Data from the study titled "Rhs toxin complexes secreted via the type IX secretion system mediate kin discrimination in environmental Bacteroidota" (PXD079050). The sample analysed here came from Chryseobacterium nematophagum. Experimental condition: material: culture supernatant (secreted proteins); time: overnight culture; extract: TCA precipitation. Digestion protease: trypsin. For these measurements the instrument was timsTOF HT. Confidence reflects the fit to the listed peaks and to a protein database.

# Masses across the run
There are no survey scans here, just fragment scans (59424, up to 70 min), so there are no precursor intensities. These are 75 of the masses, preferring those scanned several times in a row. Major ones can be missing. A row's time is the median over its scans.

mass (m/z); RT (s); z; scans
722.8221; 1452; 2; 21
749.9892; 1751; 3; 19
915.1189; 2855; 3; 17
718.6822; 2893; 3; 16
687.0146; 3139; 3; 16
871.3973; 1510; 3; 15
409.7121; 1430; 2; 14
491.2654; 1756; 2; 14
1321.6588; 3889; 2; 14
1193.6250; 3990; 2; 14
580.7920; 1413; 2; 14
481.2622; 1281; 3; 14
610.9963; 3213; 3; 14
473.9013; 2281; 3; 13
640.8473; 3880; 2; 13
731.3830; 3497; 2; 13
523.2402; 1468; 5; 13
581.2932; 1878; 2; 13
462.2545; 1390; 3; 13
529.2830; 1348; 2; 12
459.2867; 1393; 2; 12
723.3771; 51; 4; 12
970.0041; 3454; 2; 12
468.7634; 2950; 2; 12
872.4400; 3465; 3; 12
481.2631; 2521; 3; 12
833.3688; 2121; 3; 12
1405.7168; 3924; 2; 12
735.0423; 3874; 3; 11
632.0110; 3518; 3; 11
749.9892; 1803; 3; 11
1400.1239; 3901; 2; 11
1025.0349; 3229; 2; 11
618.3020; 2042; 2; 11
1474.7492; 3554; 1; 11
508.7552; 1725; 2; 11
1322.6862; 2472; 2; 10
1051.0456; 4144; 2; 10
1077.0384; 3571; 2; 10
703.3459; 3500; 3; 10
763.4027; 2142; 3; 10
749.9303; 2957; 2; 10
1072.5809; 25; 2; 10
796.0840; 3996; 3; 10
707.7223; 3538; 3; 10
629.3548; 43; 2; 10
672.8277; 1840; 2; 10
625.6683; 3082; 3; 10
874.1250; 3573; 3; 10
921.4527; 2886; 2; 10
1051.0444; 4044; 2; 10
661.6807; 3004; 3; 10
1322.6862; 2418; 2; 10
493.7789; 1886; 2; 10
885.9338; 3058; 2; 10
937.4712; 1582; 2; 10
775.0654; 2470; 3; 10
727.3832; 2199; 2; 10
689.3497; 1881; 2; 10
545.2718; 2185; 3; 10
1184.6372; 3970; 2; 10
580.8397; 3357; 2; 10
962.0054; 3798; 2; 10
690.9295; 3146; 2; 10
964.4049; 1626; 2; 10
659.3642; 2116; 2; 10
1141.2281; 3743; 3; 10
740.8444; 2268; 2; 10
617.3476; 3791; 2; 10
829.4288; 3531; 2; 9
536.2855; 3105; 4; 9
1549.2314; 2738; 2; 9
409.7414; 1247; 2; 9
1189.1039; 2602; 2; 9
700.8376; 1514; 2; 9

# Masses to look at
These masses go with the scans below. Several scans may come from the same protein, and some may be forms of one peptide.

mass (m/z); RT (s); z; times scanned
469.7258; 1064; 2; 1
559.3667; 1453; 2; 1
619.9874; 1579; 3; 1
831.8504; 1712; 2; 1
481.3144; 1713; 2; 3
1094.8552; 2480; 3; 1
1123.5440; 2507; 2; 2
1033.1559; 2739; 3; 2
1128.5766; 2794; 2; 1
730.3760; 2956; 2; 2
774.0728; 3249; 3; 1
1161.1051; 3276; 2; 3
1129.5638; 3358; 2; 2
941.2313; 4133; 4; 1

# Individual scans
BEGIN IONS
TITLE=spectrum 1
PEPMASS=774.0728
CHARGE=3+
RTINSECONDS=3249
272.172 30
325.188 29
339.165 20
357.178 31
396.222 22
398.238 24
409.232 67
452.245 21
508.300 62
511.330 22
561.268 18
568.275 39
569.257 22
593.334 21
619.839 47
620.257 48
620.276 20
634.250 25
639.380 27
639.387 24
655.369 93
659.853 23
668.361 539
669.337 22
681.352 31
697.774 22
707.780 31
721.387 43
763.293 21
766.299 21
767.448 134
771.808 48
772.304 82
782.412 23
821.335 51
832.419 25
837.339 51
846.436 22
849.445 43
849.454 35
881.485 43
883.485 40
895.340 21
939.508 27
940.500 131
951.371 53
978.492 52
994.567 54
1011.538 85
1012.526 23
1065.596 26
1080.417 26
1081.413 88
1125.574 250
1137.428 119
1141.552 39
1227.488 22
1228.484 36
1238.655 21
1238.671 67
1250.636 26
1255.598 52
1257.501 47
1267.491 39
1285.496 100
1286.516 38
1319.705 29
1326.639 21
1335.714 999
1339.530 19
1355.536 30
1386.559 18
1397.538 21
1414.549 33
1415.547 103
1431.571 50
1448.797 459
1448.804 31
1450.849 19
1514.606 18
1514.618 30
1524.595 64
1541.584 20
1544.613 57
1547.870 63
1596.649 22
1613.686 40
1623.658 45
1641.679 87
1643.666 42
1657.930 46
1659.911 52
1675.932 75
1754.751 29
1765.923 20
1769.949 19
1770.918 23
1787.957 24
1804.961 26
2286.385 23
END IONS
Labelled peaks:
m/z 398.238: b4
m/z 511.330: b5
m/z 593.334: y5
m/z 639.380: b6
m/z 721.387: y6
m/z 767.448: b7
m/z 832.419: y7-NH3
m/z 849.445: y7
m/z 881.485: b8
m/z 978.492: y8
m/z 994.567: b9
m/z 1065.596: b10
m/z 1141.552: y9
m/z 1255.598: y10
m/z 1326.639: y11
Top hit: VLNALQQNIANYEQQFGEIK
Conf.: 90%
Close rivals: none
Source protein: DUF3467 domain-containing protein (D1631_16835, A0A3M7L7V4)

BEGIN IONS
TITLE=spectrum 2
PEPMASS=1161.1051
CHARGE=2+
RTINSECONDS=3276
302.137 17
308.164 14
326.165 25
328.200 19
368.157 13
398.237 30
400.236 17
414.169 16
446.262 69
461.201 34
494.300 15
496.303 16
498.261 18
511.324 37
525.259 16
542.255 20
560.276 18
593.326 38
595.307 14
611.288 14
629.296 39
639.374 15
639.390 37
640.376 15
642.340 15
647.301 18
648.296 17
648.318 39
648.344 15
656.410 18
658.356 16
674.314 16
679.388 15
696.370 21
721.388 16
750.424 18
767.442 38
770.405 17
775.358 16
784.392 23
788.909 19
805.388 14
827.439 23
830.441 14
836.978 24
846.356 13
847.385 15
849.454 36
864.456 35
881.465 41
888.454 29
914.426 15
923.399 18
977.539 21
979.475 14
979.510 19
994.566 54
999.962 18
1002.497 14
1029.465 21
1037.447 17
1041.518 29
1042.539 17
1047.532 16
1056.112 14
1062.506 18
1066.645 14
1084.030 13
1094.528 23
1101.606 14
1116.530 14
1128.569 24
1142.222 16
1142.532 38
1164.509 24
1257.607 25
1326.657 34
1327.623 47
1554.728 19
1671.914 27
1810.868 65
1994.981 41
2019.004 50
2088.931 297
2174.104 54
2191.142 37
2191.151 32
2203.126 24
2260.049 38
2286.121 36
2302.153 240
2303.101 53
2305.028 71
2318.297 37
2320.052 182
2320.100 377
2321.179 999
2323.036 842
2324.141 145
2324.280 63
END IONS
Compared with scan 1, this peptide measures about 1.00 Da heavier. Recurring here: scan 1's b4, b5, b6, b7, b9, y5 and y6. Moved by the same mass: that scan's y8 to 979.475, y9 to 1142.532, y11 to 1327.623.
Labelled peaks:
m/z 398.237: b4
m/z 446.262: y4
m/z 494.300: b5-NH3
m/z 511.324: b5
m/z 593.326: y5
m/z 639.390: b6
m/z 721.388: y6
m/z 750.424: b7-NH3
m/z 767.442: b7
m/z 864.456: b8-NH3
m/z 977.539: b9-NH3
m/z 979.475: y8
m/z 994.566: b9
m/z 1142.532: y9
m/z 1327.623: y11
m/z 1554.728: y13
m/z 1810.868: y15
m/z 1994.981: y17
m/z 2321.179: precursor
Top hit: VLNALQQNIANYEQ[Deamidated]QFGEIK
Conf.: 75%
Close rivals: none
Source protein: DUF3467 domain-containing protein (D1631_16835, A0A3M7L7V4), if the peptide is right

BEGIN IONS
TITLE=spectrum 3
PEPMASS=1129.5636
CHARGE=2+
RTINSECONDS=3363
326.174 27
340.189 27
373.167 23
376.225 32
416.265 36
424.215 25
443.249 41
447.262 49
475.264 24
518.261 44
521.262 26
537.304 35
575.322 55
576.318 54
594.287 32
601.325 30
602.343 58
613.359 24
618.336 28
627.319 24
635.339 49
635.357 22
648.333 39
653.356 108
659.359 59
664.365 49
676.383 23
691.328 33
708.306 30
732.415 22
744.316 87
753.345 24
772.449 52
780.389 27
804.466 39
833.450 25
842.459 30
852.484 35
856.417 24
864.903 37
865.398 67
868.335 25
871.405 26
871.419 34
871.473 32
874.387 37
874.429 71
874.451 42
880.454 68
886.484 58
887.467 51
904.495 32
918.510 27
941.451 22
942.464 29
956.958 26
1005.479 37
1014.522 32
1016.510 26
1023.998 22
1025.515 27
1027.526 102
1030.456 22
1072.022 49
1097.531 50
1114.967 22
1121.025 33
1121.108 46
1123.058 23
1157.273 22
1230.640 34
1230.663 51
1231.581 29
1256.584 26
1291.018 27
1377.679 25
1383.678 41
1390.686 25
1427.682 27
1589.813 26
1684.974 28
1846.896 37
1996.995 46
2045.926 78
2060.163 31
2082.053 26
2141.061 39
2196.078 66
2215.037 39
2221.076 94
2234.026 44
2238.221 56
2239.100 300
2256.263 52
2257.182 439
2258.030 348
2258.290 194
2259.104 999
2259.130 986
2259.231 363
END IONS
Labelled peaks:
m/z 376.225: b3
m/z 416.265: y3
m/z 447.262: b4
m/z 602.343: y4
m/z 635.339: b6
m/z 659.359: y5
m/z 772.449: y6
m/z 865.398: b8
m/z 887.467: y7
m/z 1016.510: y8
m/z 1121.025: precursor-NH3²⁺
m/z 1230.640: y10
m/z 2045.926: y17
m/z 2141.061: y18-H2O
Top hit: VIYASTDDYTLEDLGWLQR
Conf.: 90%
Close rivals: none
Source protein: TonB C-terminal domain-containing protein (D1631_06030, A0A3M7TFV9)
Further peaks fit a co-eluting peptide: FLAADENIQDIFNTQIYNK/2 at m/z 1129.06, with b5 518.261, y4 537.304, b8 874.429, y7 880.454, y8 1027.526, b12 1377.679

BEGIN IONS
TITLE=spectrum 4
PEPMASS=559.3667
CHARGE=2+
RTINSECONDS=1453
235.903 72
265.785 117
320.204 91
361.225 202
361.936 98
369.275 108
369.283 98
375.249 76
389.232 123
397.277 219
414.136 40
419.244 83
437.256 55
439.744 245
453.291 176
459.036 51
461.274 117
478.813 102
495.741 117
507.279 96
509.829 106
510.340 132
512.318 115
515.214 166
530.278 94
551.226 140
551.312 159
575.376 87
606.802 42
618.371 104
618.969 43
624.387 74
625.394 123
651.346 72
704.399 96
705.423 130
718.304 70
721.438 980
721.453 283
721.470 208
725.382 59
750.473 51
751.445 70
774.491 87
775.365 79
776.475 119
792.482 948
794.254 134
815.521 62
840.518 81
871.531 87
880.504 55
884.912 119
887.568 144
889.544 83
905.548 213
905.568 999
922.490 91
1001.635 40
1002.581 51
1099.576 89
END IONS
Labelled peaks:
m/z 361.225: y6²⁺
m/z 369.283: a4
m/z 397.277: b4
m/z 453.291: y8²⁺
m/z 509.829: y9²⁺
m/z 624.387: y5
m/z 721.453: y6
m/z 792.482: y7
m/z 815.521: b8
m/z 905.568: y8
m/z 1001.635: y9-NH3
Top hit: VILAPLHAKR
Conf.: 99%
Close rivals: none
Source protein: DUF3467 domain-containing protein (D1631_16835, A0A3M7L7V4)

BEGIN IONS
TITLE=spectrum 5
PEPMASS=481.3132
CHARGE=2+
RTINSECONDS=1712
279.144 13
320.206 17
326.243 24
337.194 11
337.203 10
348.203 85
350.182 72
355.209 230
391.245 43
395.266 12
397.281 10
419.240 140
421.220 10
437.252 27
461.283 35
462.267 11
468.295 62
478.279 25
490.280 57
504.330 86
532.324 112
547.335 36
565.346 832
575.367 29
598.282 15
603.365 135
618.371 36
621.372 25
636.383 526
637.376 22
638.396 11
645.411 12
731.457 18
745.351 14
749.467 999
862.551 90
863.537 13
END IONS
Compared with scan 4, this peptide measures about 156.11 Da lighter. Shared peaks include scan 4's b4. Shifted by that mass: scan 4's y6 to 565.346 (y5 here), y7 to 636.383 (y6 here), y8 to 749.467 (y7 here).
Labelled peaks:
m/z 326.243: b3
m/z 348.203: internal PLH
m/z 355.209: y3
m/z 395.266: internal ILAP
m/z 397.281: b4
m/z 419.240: internal APLH
m/z 468.295: y4
m/z 565.346: y5
m/z 636.383: y6
m/z 749.467: y7
m/z 862.551: y8
Top hit: VILAPLHAK
Conf.: 99%
Close rivals: none
Source protein: DUF3467 domain-containing protein (D1631_16835, A0A3M7L7V4)

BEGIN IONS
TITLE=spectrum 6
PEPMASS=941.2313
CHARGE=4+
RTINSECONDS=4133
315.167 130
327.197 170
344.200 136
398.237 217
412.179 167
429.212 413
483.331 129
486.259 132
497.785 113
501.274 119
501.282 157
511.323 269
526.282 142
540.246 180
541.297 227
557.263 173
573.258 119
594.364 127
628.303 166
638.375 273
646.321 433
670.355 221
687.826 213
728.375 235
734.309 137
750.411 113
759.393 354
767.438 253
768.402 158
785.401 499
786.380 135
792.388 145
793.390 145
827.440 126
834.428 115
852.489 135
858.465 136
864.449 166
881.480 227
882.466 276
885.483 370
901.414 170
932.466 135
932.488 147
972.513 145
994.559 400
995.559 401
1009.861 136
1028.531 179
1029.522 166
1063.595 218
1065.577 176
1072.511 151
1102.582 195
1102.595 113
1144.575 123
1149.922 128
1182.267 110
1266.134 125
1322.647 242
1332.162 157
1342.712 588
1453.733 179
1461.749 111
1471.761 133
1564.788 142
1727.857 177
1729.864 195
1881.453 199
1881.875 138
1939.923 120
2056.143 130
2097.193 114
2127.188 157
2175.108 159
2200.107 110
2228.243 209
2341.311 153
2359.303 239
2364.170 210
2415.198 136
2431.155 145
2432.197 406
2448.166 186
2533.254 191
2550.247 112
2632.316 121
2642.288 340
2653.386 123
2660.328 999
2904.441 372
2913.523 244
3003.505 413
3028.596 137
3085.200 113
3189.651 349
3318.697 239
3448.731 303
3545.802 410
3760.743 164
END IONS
Labelled peaks:
m/z 327.197: b3
m/z 398.237: b4
m/z 483.331: a5
m/z 511.323: b5
m/z 628.303: y7-H2O
m/z 646.321: y7
m/z 750.411: b7-NH3
m/z 759.393: y8
m/z 767.438: b7
m/z 858.465: y9
m/z 864.449: b8-NH3
m/z 881.480: b8
m/z 994.559: b9
m/z 995.559: b9 13C
m/z 1102.595: y11
m/z 1266.134: b22²⁺
m/z 1342.712: b12
m/z 1453.733: b13-H2O
m/z 1471.761: b13
m/z 1881.453: precursor²⁺
m/z 2175.108: b19
m/z 2415.198: b21-NH3
m/z 2432.197: b21
m/z 2632.316: a23
m/z 2642.288: b23-H2O
m/z 2660.328: b23
m/z 2904.441: b25
m/z 3003.505: b26
Top hit: VLNALQQNIANYEQQ[Deamidated]FGEIKEVEPFVLGASNVQA
Conf.: 45%
Close rivals: VLNALQQNIANYEQ[Deamidated]QFGEIKEVEPFVLGASNVQA (35%)
Too few site-determining ions to place the modification firmly.
Source protein: DUF3467 domain-containing protein (D1631_16835, A0A3M7L7V4), if the peptide is right

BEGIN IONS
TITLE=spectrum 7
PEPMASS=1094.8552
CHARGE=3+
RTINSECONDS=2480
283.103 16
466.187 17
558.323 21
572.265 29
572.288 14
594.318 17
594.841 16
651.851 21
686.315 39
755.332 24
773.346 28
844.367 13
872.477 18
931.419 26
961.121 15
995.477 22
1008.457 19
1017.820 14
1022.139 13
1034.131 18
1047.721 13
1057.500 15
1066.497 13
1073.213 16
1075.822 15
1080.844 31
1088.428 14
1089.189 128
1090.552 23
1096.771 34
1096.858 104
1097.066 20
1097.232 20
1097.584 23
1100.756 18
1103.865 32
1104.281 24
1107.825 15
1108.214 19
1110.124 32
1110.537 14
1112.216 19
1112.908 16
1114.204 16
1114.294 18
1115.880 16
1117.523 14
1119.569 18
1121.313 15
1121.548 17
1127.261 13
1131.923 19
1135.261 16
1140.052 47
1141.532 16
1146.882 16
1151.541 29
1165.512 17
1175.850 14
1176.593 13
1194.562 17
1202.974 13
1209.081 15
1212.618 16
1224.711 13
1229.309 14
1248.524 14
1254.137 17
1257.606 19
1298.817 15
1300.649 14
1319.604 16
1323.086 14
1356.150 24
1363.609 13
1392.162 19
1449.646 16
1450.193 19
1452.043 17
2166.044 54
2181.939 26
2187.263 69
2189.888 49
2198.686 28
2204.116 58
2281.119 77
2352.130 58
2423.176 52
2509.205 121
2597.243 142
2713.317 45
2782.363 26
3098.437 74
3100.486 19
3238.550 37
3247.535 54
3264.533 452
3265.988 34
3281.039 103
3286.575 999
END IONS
Labelled peaks:
m/z 558.323: y5
m/z 572.265: b6
m/z 594.318: y11²⁺
m/z 686.315: b7
m/z 755.332: b8-H2O
m/z 773.346: b8
m/z 872.477: y8
m/z 931.419: b10
m/z 1089.189: precursor-NH3³⁺
m/z 1176.593: y23²⁺
m/z 1356.150: y27²⁺
m/z 2281.119: y22
m/z 2352.130: y23
m/z 2423.176: y24
m/z 2597.243: y26
m/z 2782.363: y28
m/z 3098.437: y31
Top hit: IADSNANSSAANSSAFIDASSNPAFNLSPEKGK
Conf.: 90%
Close rivals: none
Source protein: Uncharacterized protein (D1632_06710, A0A3M7LAU8)

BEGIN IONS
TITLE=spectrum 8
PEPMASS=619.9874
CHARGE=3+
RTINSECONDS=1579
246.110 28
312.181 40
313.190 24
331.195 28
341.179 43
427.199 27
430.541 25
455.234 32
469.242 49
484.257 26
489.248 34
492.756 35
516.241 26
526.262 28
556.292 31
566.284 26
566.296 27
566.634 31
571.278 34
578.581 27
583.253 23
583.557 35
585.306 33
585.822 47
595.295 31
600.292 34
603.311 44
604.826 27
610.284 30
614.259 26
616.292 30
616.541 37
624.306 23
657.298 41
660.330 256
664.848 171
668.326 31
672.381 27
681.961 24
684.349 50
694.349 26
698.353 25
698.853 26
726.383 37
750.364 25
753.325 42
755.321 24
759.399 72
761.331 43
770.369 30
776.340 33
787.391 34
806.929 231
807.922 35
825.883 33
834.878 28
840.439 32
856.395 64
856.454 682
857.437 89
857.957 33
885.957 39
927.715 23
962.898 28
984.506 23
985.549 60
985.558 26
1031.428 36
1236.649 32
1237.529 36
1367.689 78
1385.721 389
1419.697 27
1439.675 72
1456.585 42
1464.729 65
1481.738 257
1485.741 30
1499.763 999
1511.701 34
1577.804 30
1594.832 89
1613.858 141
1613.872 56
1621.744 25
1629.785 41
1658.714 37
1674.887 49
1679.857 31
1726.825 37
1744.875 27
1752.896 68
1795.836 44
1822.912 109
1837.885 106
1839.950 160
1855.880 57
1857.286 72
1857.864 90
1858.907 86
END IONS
Labelled peaks:
m/z 246.110: b3
m/z 313.190: y3-H2O
m/z 331.195: y3
m/z 341.179: b4-H2O
m/z 484.257: y11-NH3²⁺
m/z 492.756: b10-H2O²⁺
m/z 585.306: y7-H2O
m/z 585.822: y12²⁺
m/z 603.311: y7
m/z 660.330: y8
m/z 664.848: y14²⁺
m/z 684.349: y15-H2O²⁺
m/z 759.399: y9
m/z 806.929: y17²⁺
m/z 856.395: b9-H2O
m/z 856.454: y10
m/z 857.437: y18²⁺
m/z 885.957: y19²⁺
m/z 984.506: b10-H2O
m/z 1367.689: y15-H2O
m/z 1385.721: y15
m/z 1439.675: b16-NH3
m/z 1481.738: y16-H2O
m/z 1499.763: y16
m/z 1594.832: y17-H2O
m/z 1752.896: y19-H2O
Top hit: SGTINGGTWKPVGGSGASPK
Conf.: 99%
Close rivals: none
Source protein: Uncharacterized protein (D1632_06710, A0A3M7LAU8)

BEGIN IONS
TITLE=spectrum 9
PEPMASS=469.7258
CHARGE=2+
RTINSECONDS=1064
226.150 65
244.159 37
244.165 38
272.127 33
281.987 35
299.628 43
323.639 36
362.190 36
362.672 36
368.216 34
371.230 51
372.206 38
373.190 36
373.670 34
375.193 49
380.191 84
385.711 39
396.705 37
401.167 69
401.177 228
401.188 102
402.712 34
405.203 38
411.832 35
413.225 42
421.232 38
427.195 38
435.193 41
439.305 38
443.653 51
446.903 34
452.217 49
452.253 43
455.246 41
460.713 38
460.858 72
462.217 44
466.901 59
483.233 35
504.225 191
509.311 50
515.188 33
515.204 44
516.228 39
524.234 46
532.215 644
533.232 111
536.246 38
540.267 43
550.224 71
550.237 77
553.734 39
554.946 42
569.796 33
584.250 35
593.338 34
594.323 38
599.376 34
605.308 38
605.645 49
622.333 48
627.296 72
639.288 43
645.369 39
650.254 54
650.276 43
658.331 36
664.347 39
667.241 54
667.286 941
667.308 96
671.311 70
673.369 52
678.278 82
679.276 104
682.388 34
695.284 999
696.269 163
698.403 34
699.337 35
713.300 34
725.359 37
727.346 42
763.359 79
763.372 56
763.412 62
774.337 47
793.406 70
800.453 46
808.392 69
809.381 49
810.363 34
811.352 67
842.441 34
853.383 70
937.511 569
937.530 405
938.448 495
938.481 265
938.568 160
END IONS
Labelled peaks: no assignments
Top hit: no confident match

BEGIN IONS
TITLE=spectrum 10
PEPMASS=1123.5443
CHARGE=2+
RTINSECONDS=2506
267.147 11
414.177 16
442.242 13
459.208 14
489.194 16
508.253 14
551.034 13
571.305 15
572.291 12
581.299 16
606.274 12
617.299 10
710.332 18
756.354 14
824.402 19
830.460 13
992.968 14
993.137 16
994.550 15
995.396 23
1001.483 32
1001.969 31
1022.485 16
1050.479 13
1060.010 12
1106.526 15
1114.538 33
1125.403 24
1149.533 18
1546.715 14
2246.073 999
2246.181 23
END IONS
Labelled peaks:
m/z 442.242: y4
m/z 572.291: b5
m/z 756.354: y8
m/z 992.968: y18-NH3²⁺
m/z 1001.483: y18²⁺
m/z 1050.479: b19²⁺
m/z 1114.538: precursor-H2O²⁺
m/z 2246.073: precursor
Top hit: MLPVMEHFYTLQGEGAHTGK
Conf.: 90%
Close rivals: none
Source protein: 7-carboxy-7-deazaguanine synthase (queE, A0A3M7LGA7)

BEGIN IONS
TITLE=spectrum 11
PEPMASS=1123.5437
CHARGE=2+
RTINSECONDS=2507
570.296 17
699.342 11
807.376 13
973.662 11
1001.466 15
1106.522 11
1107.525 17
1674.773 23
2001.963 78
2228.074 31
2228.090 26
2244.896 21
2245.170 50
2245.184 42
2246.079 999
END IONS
Labelled peaks:
m/z 570.296: y6
m/z 699.342: y7
m/z 1001.466: y18²⁺
m/z 1674.773: y15
m/z 2001.963: y18
Top hit: MLPVMEHFYTLQGEGAHTGK
Conf.: 60%
Close rivals: none
Source protein: 7-carboxy-7-deazaguanine synthase (queE, A0A3M7LGA7), if the peptide is right

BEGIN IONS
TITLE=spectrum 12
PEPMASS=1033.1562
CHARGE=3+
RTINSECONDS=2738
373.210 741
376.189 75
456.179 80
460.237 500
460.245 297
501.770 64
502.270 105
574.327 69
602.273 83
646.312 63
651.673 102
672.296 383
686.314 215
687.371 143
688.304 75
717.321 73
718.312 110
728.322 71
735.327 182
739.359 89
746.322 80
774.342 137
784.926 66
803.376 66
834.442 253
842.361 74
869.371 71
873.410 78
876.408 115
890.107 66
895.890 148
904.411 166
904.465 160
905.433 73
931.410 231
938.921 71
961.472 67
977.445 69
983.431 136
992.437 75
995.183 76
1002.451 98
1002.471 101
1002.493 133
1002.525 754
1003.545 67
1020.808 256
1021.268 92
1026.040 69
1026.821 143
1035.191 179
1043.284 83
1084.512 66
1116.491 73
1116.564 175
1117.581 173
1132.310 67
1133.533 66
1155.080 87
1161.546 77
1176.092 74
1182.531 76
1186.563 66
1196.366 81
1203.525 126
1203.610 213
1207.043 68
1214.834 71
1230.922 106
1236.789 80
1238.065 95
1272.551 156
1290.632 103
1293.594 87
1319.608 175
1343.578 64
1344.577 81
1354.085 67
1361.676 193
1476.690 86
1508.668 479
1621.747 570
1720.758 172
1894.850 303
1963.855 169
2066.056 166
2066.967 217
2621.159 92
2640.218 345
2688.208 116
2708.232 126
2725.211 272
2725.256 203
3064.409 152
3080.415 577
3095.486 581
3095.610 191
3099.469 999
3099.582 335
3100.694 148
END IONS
Compared with scan 7, this peptide measures about 185.10 Da lighter. The peaks in common include that scan's b7 and b10. Moved by the same mass, divided by the ion's charge: scan 7's y8 to 687.371 (y6 here), y11²⁺ to 501.770 (y9²⁺ here).
Labelled peaks:
m/z 373.210: y3
m/z 376.189: internal FID
m/z 460.237: y4
m/z 501.770: y9²⁺
m/z 686.314: b7
m/z 687.371: y6
m/z 834.442: y7
m/z 842.361: b9-H2O
m/z 931.410: b10
m/z 1002.451: b11
m/z 1002.525: y9
m/z 1116.491: b12
m/z 1116.564: y10
m/z 1186.563: y11-NH3
m/z 1203.525: b13
m/z 1203.610: y11
m/z 1272.551: b14-H2O
m/z 1290.632: y12
m/z 1343.578: b15-H2O
m/z 1344.577: b15-NH3
m/z 1361.676: y13
m/z 1476.690: y14
m/z 1508.668: b16
m/z 1621.747: b17
m/z 1894.850: b20
m/z 1963.855: b21-H2O
m/z 2621.159: b27-NH3
m/z 2708.232: b28-NH3
m/z 2725.256: b28
Top hit: IADSNANSSAANSSAFIDASSNPAFNLSPEK
Conf.: 99%
Close rivals: none
Source protein: Uncharacterized protein (D1632_06710, A0A3M7LAU8)

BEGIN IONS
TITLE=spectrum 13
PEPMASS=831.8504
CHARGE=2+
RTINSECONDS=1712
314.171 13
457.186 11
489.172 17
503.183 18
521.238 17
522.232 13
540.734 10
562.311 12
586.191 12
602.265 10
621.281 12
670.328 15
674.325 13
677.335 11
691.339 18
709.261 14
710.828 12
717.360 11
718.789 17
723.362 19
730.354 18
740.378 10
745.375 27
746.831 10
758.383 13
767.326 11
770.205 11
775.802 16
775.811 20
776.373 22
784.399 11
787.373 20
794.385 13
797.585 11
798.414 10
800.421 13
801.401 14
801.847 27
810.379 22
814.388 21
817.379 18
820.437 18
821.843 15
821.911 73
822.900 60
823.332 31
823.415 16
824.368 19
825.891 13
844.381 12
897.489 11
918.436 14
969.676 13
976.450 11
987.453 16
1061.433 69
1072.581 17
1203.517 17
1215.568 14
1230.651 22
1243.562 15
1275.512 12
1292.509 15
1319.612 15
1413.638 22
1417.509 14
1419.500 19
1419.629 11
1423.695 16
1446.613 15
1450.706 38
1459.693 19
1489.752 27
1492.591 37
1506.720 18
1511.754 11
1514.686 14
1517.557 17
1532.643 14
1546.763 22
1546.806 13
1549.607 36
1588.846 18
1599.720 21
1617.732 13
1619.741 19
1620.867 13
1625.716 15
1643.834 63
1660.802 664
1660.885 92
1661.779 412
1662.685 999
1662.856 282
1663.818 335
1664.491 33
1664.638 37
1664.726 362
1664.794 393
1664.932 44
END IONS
Labelled peaks:
m/z 503.183: b5
m/z 521.238: y4
m/z 602.265: b6
m/z 709.261: b12²⁺
m/z 823.332: precursor-NH3²⁺
m/z 844.381: y6
m/z 1061.433: y8
m/z 1275.512: y10
m/z 1417.509: b12
m/z 1492.591: y12
m/z 1549.607: y13
m/z 1662.685: precursor
Top hit: LGGC[Carbamidomethyl]DVGC[Carbamidomethyl]HWC[Carbamidomethyl]DVK
Conf.: 90%
Close rivals: none
Source protein: 7-carboxy-7-deazaguanine synthase (queE, A0A3M7LGA7)

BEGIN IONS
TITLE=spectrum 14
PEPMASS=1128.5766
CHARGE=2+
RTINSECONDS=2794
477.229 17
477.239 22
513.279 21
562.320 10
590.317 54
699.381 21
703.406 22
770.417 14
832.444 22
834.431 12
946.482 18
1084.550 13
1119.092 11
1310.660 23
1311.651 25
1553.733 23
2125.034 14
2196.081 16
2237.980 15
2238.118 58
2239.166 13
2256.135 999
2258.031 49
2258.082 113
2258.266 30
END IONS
Labelled peaks:
m/z 477.239: b4
m/z 513.279: y4
m/z 590.317: b5
m/z 699.381: y6
m/z 703.406: b6
m/z 770.417: y7
m/z 832.444: b7
m/z 946.482: b8
m/z 1084.550: y9
m/z 1310.660: y11
m/z 1553.733: y13
m/z 2125.034: y18-H2O
m/z 2256.135: precursor
Top hit: ITDFILENPEWQASVQTHK
Conf.: 99%
Close rivals: none
Source protein: 7-carboxy-7-deazaguanine synthase (queE, A0A3M7LGA7)

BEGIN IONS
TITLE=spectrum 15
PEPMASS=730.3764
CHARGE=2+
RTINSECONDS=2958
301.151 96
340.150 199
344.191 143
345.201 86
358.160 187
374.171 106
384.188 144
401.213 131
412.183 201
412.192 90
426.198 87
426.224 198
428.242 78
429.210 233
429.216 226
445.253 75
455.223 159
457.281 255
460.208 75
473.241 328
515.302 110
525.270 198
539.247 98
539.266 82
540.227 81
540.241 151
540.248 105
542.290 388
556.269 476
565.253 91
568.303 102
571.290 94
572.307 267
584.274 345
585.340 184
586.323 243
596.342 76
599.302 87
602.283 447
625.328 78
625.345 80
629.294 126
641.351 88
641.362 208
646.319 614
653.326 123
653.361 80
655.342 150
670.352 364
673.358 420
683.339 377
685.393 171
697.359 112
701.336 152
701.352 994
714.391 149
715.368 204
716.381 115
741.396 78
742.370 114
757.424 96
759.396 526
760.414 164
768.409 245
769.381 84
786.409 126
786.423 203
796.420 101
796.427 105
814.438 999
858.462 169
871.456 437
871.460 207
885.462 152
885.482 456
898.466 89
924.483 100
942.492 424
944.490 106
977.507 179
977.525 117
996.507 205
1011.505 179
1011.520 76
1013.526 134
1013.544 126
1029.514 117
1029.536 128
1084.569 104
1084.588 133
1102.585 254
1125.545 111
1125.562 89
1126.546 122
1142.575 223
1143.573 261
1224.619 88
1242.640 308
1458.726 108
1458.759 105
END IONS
Labelled peaks:
m/z 301.151: internal SNV
m/z 340.150: b3-H2O
m/z 358.160: b3
m/z 374.171: internal EPF
m/z 429.210: internal SNVQ
m/z 457.281: internal PFVL
m/z 473.241: internal VEPF
m/z 571.290: y6-H2O
m/z 584.274: b5-H2O
m/z 585.340: internal PFVLGA
m/z 602.283: b5
m/z 629.294: y7-NH3
m/z 646.319: y7
m/z 673.358: a6
m/z 683.339: b6-H2O
m/z 701.352: b6
m/z 741.396: y8-H2O
m/z 742.370: y8-NH3
m/z 759.396: y8
m/z 796.427: b7-H2O
m/z 814.438: b7
m/z 858.462: y9
m/z 871.456: b8
m/z 924.483: b9-H2O
m/z 942.492: b9
m/z 1011.520: b10-H2O
m/z 1029.514: b10
m/z 1084.588: y11-H2O
m/z 1102.585: y11
m/z 1125.562: b11-H2O
m/z 1126.546: b11-NH3
m/z 1143.573: b11
m/z 1224.619: b12-H2O
m/z 1242.640: b12
Top hit: EVEPFVLGASNVQA
Conf.: 99%
Close rivals: none
Source protein: DUF3467 domain-containing protein (D1631_16835, A0A3M7L7V4)

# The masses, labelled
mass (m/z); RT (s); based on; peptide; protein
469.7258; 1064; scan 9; unknown; -
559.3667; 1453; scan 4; VILAPLHAKR; DUF3467 domain-containing protein (A0A3M7L7V4)
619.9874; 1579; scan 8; SGTINGGTWKPVGGSGASPK; Uncharacterized protein (A0A3M7LAU8)
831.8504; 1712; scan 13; LGGC[Carbamidomethyl]DVGC[Carbamidomethyl]HWC[Carbamidomethyl]DVK; queE
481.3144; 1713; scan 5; VILAPLHAK; DUF3467 domain-containing protein (A0A3M7L7V4)
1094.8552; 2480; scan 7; IADSNANSSAANSSAFIDASSNPAFNLSPEKGK; Uncharacterized protein (A0A3M7LAU8)
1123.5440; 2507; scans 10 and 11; MLPVMEHFYTLQGEGAHTGK; queE
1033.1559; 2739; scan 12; IADSNANSSAANSSAFIDASSNPAFNLSPEK; Uncharacterized protein (A0A3M7LAU8)
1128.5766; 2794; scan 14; ITDFILENPEWQASVQTHK; queE
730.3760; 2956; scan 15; EVEPFVLGASNVQA; DUF3467 domain-containing protein (A0A3M7L7V4)
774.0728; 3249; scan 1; VLNALQQNIANYEQQFGEIK; DUF3467 domain-containing protein (A0A3M7L7V4)
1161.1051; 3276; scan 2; VLNALQQNIANYEQ[Deamidated]QFGEIK (uncertain); DUF3467 domain-containing protein (A0A3M7L7V4), if the peptide is right
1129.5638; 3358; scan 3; VIYASTDDYTLEDLGWLQR; TonB C-terminal domain-containing protein (A0A3M7TFV9)
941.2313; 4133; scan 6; VLNALQQNIANYEQQ[Deamidated]FGEIKEVEPFVLGASNVQA (only a guess); DUF3467 domain-containing protein (A0A3M7L7V4), if the peptide is right

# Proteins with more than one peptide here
- Scans 1, 4, 5 and 15: 4 peptides of DUF3467 domain-containing protein (D1631_16835, A0A3M7L7V4). These scans cover residues 58-101 of its 101 residues. Scans 2 and 6 may belong here too.
- Scans 7, 8 and 12: 3 peptides of Uncharacterized protein (D1632_06710, A0A3M7LAU8). These scans cover residues 30-62 and 128-147 of its 247 residues.
- Scans 10, 13 and 14: 3 peptides of 7-carboxy-7-deazaguanine synthase (queE, A0A3M7LGA7). These scans cover residues 14-33, 40-53 and 186-204 of its 209 residues. Scan 11 may belong here too.